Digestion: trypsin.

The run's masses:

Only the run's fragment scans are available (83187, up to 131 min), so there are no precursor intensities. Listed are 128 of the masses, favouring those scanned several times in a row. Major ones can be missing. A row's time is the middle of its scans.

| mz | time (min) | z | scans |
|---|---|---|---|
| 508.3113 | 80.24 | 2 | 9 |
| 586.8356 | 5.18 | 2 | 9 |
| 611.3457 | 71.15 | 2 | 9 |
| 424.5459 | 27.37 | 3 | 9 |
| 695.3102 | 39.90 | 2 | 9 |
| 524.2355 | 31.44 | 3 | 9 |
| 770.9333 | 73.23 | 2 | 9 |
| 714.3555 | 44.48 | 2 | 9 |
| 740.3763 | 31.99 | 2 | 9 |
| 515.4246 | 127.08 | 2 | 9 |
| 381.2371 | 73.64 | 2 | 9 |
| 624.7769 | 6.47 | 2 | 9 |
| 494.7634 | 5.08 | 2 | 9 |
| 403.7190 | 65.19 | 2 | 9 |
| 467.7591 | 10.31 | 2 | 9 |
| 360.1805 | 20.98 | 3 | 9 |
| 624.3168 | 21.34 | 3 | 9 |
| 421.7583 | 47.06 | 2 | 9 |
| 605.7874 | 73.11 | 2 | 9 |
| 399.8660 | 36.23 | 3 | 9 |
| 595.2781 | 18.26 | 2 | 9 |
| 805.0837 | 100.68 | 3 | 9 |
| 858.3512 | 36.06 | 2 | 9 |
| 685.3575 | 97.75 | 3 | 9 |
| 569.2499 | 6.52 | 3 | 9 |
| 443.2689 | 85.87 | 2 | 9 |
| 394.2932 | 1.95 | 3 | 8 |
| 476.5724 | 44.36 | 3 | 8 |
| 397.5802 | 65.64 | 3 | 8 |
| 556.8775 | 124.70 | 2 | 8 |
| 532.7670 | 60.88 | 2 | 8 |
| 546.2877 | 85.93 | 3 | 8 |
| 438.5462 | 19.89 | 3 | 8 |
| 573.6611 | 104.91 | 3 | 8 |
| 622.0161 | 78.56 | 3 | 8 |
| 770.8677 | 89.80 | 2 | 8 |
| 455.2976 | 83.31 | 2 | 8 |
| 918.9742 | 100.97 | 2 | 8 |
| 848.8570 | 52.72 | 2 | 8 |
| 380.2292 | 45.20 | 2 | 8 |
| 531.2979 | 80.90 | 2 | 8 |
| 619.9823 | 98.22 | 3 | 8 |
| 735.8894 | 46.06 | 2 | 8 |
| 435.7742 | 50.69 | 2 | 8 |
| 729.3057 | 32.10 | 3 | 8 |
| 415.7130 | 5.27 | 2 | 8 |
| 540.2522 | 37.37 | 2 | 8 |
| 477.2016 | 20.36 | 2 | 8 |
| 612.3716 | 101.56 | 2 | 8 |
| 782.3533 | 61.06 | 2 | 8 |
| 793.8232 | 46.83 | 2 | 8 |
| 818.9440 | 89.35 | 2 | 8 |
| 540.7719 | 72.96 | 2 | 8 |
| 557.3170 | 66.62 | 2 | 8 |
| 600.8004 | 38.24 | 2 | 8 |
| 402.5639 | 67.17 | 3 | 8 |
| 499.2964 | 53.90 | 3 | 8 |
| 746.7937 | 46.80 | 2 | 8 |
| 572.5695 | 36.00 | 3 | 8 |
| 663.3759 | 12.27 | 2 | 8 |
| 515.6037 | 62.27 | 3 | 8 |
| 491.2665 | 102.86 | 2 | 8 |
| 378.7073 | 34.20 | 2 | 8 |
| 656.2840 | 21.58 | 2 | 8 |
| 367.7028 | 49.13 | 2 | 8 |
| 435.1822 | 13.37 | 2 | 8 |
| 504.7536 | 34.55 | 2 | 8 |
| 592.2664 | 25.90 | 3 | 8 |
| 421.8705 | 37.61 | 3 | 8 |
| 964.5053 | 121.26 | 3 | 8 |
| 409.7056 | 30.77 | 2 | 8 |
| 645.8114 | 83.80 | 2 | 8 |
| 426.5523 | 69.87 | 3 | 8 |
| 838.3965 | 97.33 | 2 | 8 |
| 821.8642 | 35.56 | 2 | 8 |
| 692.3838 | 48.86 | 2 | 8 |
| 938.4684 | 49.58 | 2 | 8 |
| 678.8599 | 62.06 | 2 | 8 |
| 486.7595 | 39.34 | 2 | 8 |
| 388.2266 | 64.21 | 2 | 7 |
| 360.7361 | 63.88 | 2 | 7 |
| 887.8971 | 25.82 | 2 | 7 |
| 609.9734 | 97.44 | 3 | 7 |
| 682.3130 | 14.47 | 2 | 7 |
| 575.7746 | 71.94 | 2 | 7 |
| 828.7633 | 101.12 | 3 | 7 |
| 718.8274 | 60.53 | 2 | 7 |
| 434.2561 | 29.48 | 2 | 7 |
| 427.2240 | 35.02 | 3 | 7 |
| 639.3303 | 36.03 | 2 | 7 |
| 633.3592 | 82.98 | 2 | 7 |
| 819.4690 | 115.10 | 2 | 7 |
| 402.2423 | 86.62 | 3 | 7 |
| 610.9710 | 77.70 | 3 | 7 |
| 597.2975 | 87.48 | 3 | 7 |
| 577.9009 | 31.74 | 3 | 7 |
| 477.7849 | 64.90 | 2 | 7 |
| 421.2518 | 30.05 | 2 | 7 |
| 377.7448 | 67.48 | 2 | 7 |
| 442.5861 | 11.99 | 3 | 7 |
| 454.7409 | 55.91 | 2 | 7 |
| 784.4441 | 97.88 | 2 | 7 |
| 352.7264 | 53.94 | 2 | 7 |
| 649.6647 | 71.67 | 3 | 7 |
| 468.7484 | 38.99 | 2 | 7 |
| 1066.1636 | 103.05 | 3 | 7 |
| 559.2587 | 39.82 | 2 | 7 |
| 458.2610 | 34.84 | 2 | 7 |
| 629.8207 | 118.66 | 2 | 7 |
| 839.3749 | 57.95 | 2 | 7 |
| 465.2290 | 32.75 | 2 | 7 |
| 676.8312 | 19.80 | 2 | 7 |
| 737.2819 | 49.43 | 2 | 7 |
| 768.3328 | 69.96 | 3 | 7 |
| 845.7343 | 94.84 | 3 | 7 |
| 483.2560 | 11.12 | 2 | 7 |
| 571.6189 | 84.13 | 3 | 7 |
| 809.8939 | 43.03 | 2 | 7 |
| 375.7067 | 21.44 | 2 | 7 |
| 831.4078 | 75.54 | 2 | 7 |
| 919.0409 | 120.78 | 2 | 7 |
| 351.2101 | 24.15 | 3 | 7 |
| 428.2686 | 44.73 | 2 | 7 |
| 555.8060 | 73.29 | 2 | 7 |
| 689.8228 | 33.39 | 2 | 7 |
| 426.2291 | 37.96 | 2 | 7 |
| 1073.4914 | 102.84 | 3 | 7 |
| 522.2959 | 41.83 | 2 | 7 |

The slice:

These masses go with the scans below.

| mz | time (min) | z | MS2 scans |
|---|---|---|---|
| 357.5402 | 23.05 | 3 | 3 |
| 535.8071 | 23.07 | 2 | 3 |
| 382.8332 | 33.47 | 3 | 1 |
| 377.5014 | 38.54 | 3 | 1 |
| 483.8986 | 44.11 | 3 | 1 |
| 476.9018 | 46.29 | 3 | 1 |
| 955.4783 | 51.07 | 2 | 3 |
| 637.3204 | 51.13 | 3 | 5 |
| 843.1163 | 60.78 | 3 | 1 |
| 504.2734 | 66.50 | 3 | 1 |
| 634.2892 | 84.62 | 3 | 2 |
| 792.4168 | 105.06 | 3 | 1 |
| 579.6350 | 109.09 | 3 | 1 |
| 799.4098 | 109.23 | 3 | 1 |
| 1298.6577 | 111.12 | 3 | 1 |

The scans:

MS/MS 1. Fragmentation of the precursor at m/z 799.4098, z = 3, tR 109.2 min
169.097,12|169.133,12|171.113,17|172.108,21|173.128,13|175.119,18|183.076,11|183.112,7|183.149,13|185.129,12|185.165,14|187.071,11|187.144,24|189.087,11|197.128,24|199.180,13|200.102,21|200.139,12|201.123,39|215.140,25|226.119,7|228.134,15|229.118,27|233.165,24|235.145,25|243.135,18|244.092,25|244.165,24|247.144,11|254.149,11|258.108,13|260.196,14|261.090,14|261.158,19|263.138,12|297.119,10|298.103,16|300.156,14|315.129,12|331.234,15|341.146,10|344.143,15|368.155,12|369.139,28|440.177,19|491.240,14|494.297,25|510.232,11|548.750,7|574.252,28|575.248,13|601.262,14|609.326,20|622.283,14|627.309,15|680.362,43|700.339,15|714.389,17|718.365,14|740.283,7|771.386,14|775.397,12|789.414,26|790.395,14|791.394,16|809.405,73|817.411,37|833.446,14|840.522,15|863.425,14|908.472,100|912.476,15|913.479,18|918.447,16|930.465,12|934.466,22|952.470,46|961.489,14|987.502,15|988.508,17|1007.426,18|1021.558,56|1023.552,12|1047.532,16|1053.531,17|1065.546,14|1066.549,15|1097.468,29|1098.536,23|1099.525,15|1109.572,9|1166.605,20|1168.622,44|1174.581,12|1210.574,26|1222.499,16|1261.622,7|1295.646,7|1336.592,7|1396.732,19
Annotation:
172.108  a2
183.076  b2-NH3
200.102  b2
258.108  internal ADA
260.196  y2
297.119  b3-H2O
298.103  b3-NH3
300.156  internal VEA
315.129  b3
331.234  y3
368.155  b4-H2O
369.139  b4-NH3
440.177  b5-NH3
491.240  b10-H2O^2+
494.297  y4
510.232  b6-H2O
548.750  b11-H2O^2+
609.326  y5
680.362  y6
740.283  b8-H2O
791.394  y7-H2O
809.405  y7
908.472  y8
961.489  y17-NH3^2+
1021.558  y9
1097.468  b11-NH3
1168.622  y10
1396.732  y12
Possible sequences:
  QADAAADDKIDLFLVEADYALK with an M+1 precursor, probability 0.99

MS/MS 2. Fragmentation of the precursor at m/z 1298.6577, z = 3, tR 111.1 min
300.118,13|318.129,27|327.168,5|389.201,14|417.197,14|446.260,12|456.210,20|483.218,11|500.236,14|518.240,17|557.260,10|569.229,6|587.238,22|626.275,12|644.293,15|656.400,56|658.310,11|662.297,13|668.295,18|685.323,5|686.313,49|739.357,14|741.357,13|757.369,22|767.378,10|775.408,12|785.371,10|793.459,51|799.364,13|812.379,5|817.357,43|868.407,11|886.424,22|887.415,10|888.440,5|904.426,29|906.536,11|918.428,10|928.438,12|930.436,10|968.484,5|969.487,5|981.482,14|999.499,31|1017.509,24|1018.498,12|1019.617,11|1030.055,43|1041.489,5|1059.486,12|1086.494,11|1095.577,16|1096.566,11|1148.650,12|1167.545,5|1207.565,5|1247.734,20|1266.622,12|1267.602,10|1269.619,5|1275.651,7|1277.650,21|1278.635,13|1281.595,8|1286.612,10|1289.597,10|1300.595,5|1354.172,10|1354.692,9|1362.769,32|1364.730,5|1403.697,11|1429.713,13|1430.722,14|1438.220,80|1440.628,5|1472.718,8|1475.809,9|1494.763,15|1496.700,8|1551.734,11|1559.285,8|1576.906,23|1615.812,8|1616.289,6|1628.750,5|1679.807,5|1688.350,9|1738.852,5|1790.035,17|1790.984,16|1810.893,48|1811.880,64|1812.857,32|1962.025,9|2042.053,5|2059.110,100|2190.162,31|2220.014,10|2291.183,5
Annotation:
300.118  b3-H2O
318.129  b3
327.168  internal PAGT
389.201  a4
417.197  b4
446.260  y4
456.210  internal PAGTE
483.218  internal PGDNV
500.236  b5-H2O
518.240  b5
557.260  b6-H2O
644.293  b7-H2O
656.400  y6
662.297  b7
757.369  b8-H2O
793.459  y7
886.424  b9-H2O
904.426  b9
906.536  y8
999.499  b10-H2O
1017.509  b10
1019.617  y9
1030.055  y19^2+
1095.577  y20^2+
1096.566  b11-H2O
1148.650  y10
1247.734  y11
1266.622  y23-NH3^2+
1354.172  y25^2+
1362.769  y12
1429.713  y27-NH3^2+
1438.220  y27^2+
1472.718  b15
1494.763  y28^2+
1559.285  y29^2+
1576.906  y14
1615.812  y30^2+
1790.035  y16
1962.025  y18
2042.053  y19-NH3
2059.110  y19
2190.162  y20
Possible sequences:
  TTDVTGSIELPAGTEMVMPGDNVTIDVELIHPIAVEK with an M+2 precursor, probability 0.99

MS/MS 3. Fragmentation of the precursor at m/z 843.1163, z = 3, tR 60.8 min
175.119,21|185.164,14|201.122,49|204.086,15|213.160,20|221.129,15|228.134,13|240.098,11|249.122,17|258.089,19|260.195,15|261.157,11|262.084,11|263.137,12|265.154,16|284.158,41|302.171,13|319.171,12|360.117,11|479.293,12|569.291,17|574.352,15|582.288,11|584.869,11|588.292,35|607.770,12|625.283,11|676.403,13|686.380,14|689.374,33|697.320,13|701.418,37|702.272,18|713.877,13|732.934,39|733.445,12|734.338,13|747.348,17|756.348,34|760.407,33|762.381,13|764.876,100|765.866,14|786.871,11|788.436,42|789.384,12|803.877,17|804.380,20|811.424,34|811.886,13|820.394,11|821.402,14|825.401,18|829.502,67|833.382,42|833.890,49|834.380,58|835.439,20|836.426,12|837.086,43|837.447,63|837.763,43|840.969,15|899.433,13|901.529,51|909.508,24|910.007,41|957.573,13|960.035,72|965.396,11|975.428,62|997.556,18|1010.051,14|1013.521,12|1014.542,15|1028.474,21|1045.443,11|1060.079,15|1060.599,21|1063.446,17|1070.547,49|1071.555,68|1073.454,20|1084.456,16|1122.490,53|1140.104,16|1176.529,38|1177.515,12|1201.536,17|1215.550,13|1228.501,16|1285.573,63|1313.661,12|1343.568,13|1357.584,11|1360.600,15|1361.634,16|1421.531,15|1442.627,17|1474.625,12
Annotation:
221.129  a2
249.122  b2
284.158  internal TVT-H2O
302.171  internal TVT
479.293  y8^2+
676.403  y12^2+
701.418  y6
732.934  y13^2+
760.407  y20^3+
837.447  p-NH3^3+
840.969  y15^2+
909.508  y16^2+
910.007  y16^2+ isotope
957.573  y8
960.035  y17^2+
1045.443  b9-H2O
1060.079  y19^2+
1063.446  b9
1140.104  y20^2+
1176.529  b10
1360.600  b12
Possible sequences:
  FTC[Carbamidomethyl]TVTHTDLPSPLKQTISRPK, probability 0.99

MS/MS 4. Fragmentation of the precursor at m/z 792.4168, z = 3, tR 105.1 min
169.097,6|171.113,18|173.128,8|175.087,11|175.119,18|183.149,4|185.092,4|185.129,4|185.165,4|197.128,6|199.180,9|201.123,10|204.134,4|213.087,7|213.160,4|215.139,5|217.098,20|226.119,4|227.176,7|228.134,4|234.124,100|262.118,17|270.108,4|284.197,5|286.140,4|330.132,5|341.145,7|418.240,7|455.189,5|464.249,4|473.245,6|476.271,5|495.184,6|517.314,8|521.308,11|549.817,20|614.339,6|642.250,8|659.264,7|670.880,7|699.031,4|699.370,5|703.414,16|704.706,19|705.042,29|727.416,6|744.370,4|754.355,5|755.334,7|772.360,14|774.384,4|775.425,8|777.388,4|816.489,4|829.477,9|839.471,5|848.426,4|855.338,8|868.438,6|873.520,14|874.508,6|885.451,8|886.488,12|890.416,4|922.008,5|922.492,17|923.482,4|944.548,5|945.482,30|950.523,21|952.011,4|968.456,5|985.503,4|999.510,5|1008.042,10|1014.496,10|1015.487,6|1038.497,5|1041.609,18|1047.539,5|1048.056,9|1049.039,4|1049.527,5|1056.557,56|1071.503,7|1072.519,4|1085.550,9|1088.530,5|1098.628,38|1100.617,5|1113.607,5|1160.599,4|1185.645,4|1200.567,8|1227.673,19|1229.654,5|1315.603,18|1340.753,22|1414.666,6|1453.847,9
Annotation: no assignments
Possible sequences: none found

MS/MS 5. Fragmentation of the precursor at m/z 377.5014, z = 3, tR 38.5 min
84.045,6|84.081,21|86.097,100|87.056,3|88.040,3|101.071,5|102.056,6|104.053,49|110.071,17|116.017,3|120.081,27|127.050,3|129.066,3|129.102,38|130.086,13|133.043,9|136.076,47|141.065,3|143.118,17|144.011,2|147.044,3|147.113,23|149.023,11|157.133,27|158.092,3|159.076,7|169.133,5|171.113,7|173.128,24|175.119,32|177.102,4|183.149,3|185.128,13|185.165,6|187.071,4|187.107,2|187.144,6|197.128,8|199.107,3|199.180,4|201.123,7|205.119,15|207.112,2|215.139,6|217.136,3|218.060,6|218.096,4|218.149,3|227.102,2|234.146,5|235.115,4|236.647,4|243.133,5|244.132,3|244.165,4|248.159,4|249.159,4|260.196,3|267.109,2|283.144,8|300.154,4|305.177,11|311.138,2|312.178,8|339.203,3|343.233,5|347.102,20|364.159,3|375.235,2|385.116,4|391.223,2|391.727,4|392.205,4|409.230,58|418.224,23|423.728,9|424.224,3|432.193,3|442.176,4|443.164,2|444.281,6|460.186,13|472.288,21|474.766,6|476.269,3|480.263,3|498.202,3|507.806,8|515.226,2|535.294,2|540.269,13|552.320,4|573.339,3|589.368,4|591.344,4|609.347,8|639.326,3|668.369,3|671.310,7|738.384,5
Annotation:
84.045  immonium E-H2O
86.097  immonium L/I
102.056  immonium E
104.053  immonium M
110.071  immonium H
133.043  a1
158.092  y1-NH3
175.119  y1
205.119  y3^2+
218.060  b2
300.154  internal GEL
312.178  y2
347.102  b3
392.205  y3-NH3
409.230  y3
432.193  a4
442.176  b4-H2O
460.186  b4
540.269  y4
671.310  y5
Possible sequences:
  C[Carbamidomethyl]GELMMPHR, probability 0.99

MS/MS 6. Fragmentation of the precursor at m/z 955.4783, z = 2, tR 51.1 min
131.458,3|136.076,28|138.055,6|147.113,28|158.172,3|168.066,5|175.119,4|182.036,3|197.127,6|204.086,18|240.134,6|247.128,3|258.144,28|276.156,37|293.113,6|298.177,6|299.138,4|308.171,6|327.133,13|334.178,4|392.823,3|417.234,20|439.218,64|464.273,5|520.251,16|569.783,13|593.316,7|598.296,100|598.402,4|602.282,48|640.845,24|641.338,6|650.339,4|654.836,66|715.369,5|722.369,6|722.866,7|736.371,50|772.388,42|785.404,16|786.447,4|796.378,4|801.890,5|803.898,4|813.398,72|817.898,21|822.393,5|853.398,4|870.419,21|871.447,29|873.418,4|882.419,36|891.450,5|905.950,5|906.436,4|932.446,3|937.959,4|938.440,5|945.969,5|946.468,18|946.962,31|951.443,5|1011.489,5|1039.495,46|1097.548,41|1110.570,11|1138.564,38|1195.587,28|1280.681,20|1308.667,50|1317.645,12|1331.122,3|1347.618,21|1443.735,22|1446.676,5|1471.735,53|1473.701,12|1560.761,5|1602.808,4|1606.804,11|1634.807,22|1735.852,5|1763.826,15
Annotation:
136.076  immonium Y
147.113  y1
258.144  y2-H2O
276.156  y2
293.113  internal YE
299.138  internal YY-CO
308.171  b3
327.133  internal YY
334.178  internal GLY
439.218  y3
464.273  b4
520.251  b9^2+
569.783  b10^2+
593.316  b5
598.296  b11^2+
602.282  y4
650.339  b6
654.836  b12^2+
715.369  y5
736.371  b13^2+
772.388  y6
785.404  a7
796.378  b7-NH3
801.890  y13^2+
813.398  b7
817.898  b14^2+
870.419  y14^2+
871.447  y7
873.418  b15-H2O^2+
882.419  b15^2+
905.950  y15^2+
946.468  p-H2O^2+
946.962  p-NH3^2+
1039.495  b9
1097.548  y9
1110.570  a10
1138.564  b10
1195.587  b11
1280.681  a12
1308.667  b12
1317.645  y11
1443.735  a13
1446.676  y12
1471.735  b13
1606.804  a14
1634.807  b14
1735.852  a15
1763.826  b15
Possible sequences:
  VAHREGYPEVGLYYEK, probability 0.99

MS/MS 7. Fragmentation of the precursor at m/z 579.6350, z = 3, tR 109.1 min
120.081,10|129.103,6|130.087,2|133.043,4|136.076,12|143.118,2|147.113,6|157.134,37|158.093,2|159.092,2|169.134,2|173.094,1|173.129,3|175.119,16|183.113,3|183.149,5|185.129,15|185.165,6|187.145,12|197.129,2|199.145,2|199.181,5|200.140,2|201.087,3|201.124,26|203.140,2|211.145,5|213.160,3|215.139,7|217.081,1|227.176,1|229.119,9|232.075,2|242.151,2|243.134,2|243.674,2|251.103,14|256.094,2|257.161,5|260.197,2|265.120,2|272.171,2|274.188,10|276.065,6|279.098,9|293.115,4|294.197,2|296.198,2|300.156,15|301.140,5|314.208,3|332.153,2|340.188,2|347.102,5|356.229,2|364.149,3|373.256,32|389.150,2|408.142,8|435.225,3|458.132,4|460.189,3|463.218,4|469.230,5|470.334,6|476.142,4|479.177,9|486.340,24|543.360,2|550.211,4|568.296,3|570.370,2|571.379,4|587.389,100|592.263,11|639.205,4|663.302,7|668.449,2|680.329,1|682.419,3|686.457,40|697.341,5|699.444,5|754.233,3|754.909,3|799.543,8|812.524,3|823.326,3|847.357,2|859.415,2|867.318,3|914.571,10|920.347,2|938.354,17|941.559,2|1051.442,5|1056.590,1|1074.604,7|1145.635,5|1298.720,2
Annotation:
133.043  immonium C(cam)
136.076  immonium Y
157.134  a2
158.093  y1-NH3
173.094  internal EA-CO
173.129  internal VT-CO
175.119  y1
183.113  internal VT-H2O
185.129  b2
185.165  internal LV-CO
187.145  internal TL-CO
197.129  internal TL-H2O
199.145  internal VV
201.087  internal EA
201.124  internal VT
213.160  internal LV
215.139  internal TL
229.119  internal ID
232.075  internal AC[Carbamidomethyl]
243.674  y4^2+
251.103  internal DY-CO
257.161  y2-NH3
265.120  internal YE-CO
274.188  y2
276.065  internal C[Carbamidomethyl]D
279.098  internal DY
293.115  internal YE
294.197  y5^2+
296.198  internal LVT-H2O
300.156  b3
314.208  internal LVT
347.102  internal AC[Carbamidomethyl]D
356.229  y3-NH3
364.149  internal YEA
373.256  y3
389.150  internal C[Carbamidomethyl]DL
408.142  internal DYE
435.225  a4
460.189  internal AC[Carbamidomethyl]DL
463.218  b4
476.142  internal EAC[Carbamidomethyl]D
479.177  internal DYEA
486.340  y4
587.389  y5
592.263  b5
663.302  b6
668.449  y6-H2O
686.457  y6
799.543  y7
823.326  b7
914.571  y8
920.347  b8-H2O
938.354  b8
1051.442  b9
1056.590  y9-H2O
1074.604  y9
1145.635  y10
Possible sequences:
  AIDYEAC[Carbamidomethyl]DLVTLVVR, probability 0.99

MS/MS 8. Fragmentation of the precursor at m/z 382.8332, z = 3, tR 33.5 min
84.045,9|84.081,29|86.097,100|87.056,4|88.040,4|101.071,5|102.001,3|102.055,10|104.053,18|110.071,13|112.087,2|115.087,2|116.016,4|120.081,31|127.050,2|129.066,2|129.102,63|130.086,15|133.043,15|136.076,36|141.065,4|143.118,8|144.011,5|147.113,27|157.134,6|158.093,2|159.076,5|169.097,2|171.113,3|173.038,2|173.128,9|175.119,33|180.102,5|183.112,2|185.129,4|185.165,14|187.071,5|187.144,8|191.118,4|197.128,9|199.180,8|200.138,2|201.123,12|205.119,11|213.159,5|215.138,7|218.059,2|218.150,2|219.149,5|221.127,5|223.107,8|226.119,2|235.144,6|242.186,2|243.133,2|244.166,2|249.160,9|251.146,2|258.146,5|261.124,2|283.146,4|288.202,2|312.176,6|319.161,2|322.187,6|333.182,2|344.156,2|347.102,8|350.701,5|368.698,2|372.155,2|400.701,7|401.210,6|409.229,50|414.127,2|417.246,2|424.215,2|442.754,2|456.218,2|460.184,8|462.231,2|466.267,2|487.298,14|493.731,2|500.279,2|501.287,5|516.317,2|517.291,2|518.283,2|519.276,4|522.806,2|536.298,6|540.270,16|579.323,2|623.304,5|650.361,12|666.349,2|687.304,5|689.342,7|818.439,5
Against scan 5, this peptide measures about 16.00 Da heavier. The peaks in common include scan 5's b2, b3, b4, y1, y2, y3, y3^2+ and y4. Moved by the same mass: that scan's y5 to 687.304.
Annotation:
84.045  immonium E-H2O
86.097  immonium L/I
102.055  immonium E
104.053  immonium M
110.071  immonium H
112.087  immonium R-NH3
133.043  a1
158.093  y1-NH3
175.119  y1
205.119  y3^2+
218.059  b2
312.176  y2
344.156  y5^2+
347.102  b3
368.698  y6-CH4SO^2+
400.701  y6^2+
409.229  y3
456.218  y7-H2O^2+
460.184  b4
493.731  y8^2+
540.270  y4
623.304  y5-CH4SO
687.304  y5
Possible sequences:
  C[Carbamidomethyl]GELM[Oxidation]MPHR, probability 0.98

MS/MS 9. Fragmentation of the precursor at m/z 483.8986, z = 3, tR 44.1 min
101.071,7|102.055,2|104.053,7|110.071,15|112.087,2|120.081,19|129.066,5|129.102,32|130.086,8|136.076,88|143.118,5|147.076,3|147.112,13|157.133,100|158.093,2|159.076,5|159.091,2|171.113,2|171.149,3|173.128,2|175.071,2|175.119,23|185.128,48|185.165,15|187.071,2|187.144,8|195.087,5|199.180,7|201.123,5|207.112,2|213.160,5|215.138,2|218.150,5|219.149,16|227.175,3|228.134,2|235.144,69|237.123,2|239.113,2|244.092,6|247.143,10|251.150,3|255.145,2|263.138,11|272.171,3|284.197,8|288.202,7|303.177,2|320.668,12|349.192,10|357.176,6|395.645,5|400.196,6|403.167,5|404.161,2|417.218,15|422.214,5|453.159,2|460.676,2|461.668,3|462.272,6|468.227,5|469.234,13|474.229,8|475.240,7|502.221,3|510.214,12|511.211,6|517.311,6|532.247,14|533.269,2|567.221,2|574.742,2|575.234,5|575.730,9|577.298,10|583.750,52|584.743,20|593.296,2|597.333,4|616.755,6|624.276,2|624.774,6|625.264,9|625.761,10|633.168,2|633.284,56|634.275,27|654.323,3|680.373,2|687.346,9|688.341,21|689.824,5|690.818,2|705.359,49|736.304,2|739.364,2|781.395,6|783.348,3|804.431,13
Annotation:
101.071  immonium Q
110.071  immonium H
112.087  immonium R-NH3
120.081  immonium F
157.133  a2
158.093  y1-NH3
175.119  y1
185.128  b2
284.197  b3
303.177  y2
400.196  y3-NH3
417.218  y3
460.676  y7^2+
510.214  y8^2+
532.247  y4
574.742  y9-H2O^2+
575.234  y9-NH3^2+
583.750  y9^2+
624.276  y10-H2O^2+
624.774  y10-NH3^2+
633.284  y10^2+
689.824  y11^2+
783.348  y6
Possible sequences:
  ALVFVDNHDNQR with a sodium ion in place of a proton (+21.982 Da); the site is not settled, probability 0.90

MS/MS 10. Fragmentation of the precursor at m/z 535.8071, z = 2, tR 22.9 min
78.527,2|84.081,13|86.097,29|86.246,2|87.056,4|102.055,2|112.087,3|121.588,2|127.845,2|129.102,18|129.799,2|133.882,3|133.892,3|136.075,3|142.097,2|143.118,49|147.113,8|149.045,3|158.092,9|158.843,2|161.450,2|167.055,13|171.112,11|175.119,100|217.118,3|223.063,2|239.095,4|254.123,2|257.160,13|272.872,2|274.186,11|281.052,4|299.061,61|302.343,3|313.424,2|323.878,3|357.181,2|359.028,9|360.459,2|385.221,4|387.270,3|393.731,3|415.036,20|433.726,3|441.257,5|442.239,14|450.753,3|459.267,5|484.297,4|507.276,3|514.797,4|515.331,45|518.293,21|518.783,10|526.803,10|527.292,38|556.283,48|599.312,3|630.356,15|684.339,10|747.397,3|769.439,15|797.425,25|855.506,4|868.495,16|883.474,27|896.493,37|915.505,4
Annotation:
86.097  immonium L/I
87.056  immonium N
112.087  immonium R-NH3
143.118  a2
158.092  y1-NH3
171.112  b2
175.119  y1
257.160  a3
274.186  y2
385.221  y6-NH3^2+
387.270  y3
393.731  y6^2+
441.257  b4
442.239  y7-NH3^2+
450.753  y7^2+
515.331  y4
526.803  p-H2O^2+
527.292  p-NH3^2+
556.283  b5
630.356  y5
684.339  b6
797.425  b7
868.495  a8
883.474  y7-NH3
896.493  b8
Possible sequences:
  GINRDQIVR, probability 0.99

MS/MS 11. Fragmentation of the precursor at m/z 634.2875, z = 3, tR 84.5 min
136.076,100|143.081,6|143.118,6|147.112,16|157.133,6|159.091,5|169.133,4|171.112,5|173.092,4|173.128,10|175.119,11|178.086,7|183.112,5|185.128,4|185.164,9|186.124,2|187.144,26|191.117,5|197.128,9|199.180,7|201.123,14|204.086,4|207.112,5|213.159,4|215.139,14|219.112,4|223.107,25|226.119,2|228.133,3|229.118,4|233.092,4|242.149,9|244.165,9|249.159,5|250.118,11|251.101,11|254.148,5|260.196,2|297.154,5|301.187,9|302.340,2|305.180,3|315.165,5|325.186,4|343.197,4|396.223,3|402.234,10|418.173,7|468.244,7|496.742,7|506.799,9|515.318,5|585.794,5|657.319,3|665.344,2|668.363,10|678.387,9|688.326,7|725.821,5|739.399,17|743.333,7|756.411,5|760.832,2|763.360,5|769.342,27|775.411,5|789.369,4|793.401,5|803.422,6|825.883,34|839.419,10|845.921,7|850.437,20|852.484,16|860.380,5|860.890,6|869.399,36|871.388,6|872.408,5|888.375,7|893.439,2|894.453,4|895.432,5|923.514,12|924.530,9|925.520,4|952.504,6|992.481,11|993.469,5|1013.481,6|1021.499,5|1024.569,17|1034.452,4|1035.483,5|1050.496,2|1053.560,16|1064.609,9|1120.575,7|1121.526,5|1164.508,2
Annotation:
136.076  immonium Y
147.112  y1
173.092  internal TA
173.128  internal SI-CO
183.112  internal SI-H2O
187.144  internal IT-CO
197.128  internal IT-H2O
201.123  internal SI
215.139  internal IT
223.107  a2
233.092  b2-H2O
244.165  y2
249.159  y5-H2O^2+
251.101  b2
297.154  internal ISN-H2O
301.187  y3
315.165  internal ISN
402.234  y4
515.318  y5
678.387  y6
725.821  y13^2+
760.832  y14-NH3^2+
769.342  y14^2+
775.411  y7-H2O
793.401  y7
825.883  y15^2+
850.437  y8
860.380  y16-H2O^2+
860.890  y16-NH3^2+
869.399  y16^2+
888.375  b8
1013.481  y9
1164.508  y10
Possible sequences:
  YSISNTAEYGDYITGPK with a sodium ion in place of a proton (+21.982 Da); the site is not settled, probability 0.90

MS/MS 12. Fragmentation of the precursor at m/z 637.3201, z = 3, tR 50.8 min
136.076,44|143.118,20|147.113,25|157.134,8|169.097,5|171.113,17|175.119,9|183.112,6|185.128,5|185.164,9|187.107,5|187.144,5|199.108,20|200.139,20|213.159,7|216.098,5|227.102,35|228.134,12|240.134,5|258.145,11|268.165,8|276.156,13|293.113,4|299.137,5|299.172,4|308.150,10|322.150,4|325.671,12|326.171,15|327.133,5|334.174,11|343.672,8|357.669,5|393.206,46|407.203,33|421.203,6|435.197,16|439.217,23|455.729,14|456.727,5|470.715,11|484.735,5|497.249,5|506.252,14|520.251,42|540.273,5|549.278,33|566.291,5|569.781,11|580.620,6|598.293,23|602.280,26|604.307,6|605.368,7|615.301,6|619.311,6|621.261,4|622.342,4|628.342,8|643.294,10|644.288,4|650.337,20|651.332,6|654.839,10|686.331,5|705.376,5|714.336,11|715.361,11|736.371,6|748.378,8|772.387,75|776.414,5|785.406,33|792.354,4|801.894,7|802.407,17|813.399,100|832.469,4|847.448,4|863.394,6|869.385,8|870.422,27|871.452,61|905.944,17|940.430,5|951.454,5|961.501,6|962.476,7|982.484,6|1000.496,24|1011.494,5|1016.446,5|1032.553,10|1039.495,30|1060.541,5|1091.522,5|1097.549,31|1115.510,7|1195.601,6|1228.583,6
Same neutral mass as scan 6, in a different charge state and at about the same time. The peaks in common include that scan's y4, y5, y6, y7, y9, y13^2+, y14^2+ and y15^2+.
Annotation:
136.076  immonium Y
143.118  a2
147.113  y1
171.113  b2
199.108  internal PE-CO
227.102  internal PE
258.145  y2-H2O
276.156  y2
293.113  internal YE
299.137  internal YY-CO
325.671  b6^2+
326.171  internal PEV
327.133  internal YY
334.174  internal GLY
407.203  b7^2+
421.203  y3-H2O
439.217  y3
455.729  b8^2+
520.251  b9^2+
540.273  y9-H2O^2+
549.278  y9^2+
569.781  b10^2+
580.620  y14^3+
598.293  b11^2+
602.280  y4
622.342  a6
650.337  b6
654.839  b12^2+
715.361  y5
736.371  b13^2+
772.387  y6
785.406  a7
801.894  y13^2+
813.399  b7
870.422  y14^2+
871.452  y7
905.944  y15^2+
982.484  y8-H2O
1000.496  y8
1011.494  a9
1039.495  b9
1097.549  y9
Possible sequences:
  VAHREGYPEVGLYYEK, probability 0.99

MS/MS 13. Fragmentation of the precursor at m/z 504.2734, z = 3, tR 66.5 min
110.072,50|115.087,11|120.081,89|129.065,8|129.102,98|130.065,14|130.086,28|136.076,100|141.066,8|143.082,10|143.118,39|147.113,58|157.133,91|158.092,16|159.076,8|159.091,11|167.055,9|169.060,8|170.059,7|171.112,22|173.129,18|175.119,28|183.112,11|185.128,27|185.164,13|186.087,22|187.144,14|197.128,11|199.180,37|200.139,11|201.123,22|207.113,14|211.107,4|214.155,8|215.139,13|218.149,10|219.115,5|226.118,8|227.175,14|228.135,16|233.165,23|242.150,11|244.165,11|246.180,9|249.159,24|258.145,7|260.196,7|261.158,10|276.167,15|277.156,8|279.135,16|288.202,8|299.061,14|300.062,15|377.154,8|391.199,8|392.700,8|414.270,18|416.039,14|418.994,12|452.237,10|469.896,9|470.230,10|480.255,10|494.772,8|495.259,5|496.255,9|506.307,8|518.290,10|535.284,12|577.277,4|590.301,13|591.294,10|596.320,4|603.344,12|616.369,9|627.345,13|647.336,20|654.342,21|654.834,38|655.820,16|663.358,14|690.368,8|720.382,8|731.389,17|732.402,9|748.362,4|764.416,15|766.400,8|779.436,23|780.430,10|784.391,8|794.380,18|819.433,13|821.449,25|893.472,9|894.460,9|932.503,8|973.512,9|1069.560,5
Annotation:
110.072  immonium H
120.081  immonium F
129.102  y1-H2O
130.086  y1-NH3
147.113  y1
157.133  a2
185.128  b2
260.196  y2
414.270  y4
535.284  y9^2+
590.301  y10-H2O^2+
654.342  y11-H2O^2+
654.834  y11-NH3^2+
663.358  y11^2+
819.433  y7
932.503  y8
1069.560  y9
Possible sequences:
  ALQQHIEEFPGLK with an M+1 precursor, probability 0.95

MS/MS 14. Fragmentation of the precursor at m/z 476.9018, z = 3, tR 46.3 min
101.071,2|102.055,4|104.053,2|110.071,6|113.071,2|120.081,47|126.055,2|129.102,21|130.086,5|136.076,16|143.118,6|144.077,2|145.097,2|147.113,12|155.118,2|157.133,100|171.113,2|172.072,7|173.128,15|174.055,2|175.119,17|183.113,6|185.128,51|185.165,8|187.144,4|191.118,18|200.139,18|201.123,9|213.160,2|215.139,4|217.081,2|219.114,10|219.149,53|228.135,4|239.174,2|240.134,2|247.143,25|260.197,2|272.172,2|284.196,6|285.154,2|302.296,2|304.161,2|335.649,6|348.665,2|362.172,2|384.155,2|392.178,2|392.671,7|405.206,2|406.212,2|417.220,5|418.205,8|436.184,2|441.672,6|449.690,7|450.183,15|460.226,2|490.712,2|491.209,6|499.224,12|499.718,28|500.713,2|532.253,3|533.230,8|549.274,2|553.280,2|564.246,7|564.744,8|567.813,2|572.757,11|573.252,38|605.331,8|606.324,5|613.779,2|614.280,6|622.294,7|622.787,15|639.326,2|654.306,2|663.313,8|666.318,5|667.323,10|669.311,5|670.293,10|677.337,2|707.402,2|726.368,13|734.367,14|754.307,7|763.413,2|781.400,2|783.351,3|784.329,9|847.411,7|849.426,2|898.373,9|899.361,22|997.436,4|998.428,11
Compared with scan 9, the neutral mass is about 20.99 Da lighter. The peaks in common include scan 9's b2, b3 and y1. Moved by the same mass, divided by the ion's charge: that scan's y7^2+ to 450.183, y8^2+ to 499.718, y9^2+ to 573.252, y10^2+ to 622.787.
Annotation:
110.071  immonium H
120.081  immonium F
157.133  a2
175.119  y1
185.128  b2
185.165  internal LV-CO
213.160  internal LV
219.149  internal VF-CO
247.143  internal VF
284.196  b3
304.161  y2
335.649  y5^2+
362.172  internal FVD
384.155  y6-NH3^2+
392.671  y6^2+
418.205  y3
441.672  y7-NH3^2+
450.183  y7^2+
490.712  y8-H2O^2+
491.209  y8-NH3^2+
499.718  y8^2+
533.230  y4
564.246  y9-H2O^2+
564.744  y9-NH3^2+
573.252  y9^2+
613.779  y10-H2O^2+
614.280  y10-NH3^2+
622.787  y10^2+
670.293  y5
784.329  y6
899.361  y7
998.428  y8
Possible sequences:
  ALVFVDNHDNQ[Deamidated]R, probability 0.95

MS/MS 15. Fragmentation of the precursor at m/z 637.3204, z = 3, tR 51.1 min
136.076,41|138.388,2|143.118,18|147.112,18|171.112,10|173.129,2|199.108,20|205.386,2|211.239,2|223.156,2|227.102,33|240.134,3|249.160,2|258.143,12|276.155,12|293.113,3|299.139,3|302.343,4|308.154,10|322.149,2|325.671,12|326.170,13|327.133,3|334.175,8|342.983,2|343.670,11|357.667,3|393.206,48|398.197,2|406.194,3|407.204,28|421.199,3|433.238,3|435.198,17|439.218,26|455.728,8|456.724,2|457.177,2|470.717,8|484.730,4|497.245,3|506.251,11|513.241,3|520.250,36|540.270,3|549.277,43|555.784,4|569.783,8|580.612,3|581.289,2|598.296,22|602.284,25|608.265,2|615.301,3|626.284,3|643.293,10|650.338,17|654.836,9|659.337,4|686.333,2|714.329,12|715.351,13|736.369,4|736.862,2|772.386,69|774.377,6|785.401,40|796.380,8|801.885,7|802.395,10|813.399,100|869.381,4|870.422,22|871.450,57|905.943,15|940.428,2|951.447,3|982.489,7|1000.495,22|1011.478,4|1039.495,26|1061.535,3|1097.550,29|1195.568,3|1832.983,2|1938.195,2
The same precursor as scan 12 and at about the same time. Shared peaks include that scan's y7, y8, y9, y9^2+, y13^2+, y14^2+, y14^3+ and y15^2+.
Annotation:
136.076  immonium Y
143.118  a2
147.112  y1
171.112  b2
199.108  internal PE-CO
227.102  internal PE
258.143  y2-H2O
276.155  y2
293.113  internal YE
299.139  internal YY-CO
325.671  b6^2+
326.170  internal PEV
327.133  internal YY
334.175  internal GLY
398.197  b7-H2O^2+
407.204  b7^2+
439.218  y3
455.728  b8^2+
520.250  b9^2+
540.270  y9-H2O^2+
549.277  y9^2+
569.783  b10^2+
580.612  y14^3+
598.296  b11^2+
602.284  y4
650.338  b6
654.836  b12^2+
659.337  internal PEVGLY
736.369  b13^2+
772.386  y6
785.401  a7
796.380  b7-NH3
801.885  y13^2+
813.399  b7
870.422  y14^2+
871.450  y7
905.943  y15^2+
982.489  y8-H2O
1000.495  y8
1039.495  b9
1097.550  y9
1195.568  b11
Possible sequences:
  VAHREGYPEVGLYYEK, probability 0.99

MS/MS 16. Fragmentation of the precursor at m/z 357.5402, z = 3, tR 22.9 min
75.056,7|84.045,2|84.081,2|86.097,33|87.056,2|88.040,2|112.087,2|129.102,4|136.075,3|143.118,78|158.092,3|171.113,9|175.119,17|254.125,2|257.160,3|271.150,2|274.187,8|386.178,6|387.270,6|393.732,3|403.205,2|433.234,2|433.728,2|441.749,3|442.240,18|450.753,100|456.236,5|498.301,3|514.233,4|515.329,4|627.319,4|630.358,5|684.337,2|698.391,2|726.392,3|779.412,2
Same neutral mass as scan 10, at another charge and at about the same time. Recurring here: that scan's b6, y1, y2, y3, y4, y5, y6^2+ and y7^2+.
Annotation:
84.045  immonium Q-NH3
86.097  immonium L/I
87.056  immonium N
88.040  immonium D
112.087  immonium R-NH3
143.118  a2
158.092  y1-NH3
171.113  b2
175.119  y1
257.160  a3
271.150  internal NR
274.187  y2
386.178  internal NRD
387.270  y3
393.732  y6^2+
441.749  y7-H2O^2+
442.240  y7-NH3^2+
450.753  y7^2+
498.301  y4-NH3
514.233  internal NRDQ
515.329  y4
630.358  y5
684.337  b6
779.412  b7-H2O
Possible sequences:
  GINRDQIVR, probability 0.99

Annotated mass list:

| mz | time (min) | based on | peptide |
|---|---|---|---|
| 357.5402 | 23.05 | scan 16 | GINRDQIVR |
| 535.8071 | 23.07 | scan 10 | GINRDQIVR |
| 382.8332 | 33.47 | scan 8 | C[Carbamidomethyl]GELM[Oxidation]MPHR |
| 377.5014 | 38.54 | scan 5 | C[Carbamidomethyl]GELMMPHR |
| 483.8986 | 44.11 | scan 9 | ALVFVDNHDNQR plus a sodium ion in place of a proton (+21.982 Da), site not determined |
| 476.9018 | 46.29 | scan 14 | ALVFVDNHDNQ[Deamidated]R |
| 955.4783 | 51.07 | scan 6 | VAHREGYPEVGLYYEK |
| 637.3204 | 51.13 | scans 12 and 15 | VAHREGYPEVGLYYEK |
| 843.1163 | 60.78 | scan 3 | FTC[Carbamidomethyl]TVTHTDLPSPLKQTISRPK |
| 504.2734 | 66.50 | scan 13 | ALQQHIEEFPGLK with an M+1 precursor |
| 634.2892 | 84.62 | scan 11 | YSISNTAEYGDYITGPK with a sodium ion in place of a proton (+21.982 Da); the site is not settled |
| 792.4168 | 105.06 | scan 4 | not assigned |
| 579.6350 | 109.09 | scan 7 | AIDYEAC[Carbamidomethyl]DLVTLVVR |
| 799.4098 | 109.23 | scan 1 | QADAAADDKIDLFLVEADYALK with an M+1 precursor |
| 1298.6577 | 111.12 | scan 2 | TTDVTGSIELPAGTEMVMPGDNVTIDVELIHPIAVEK with an M+2 precursor |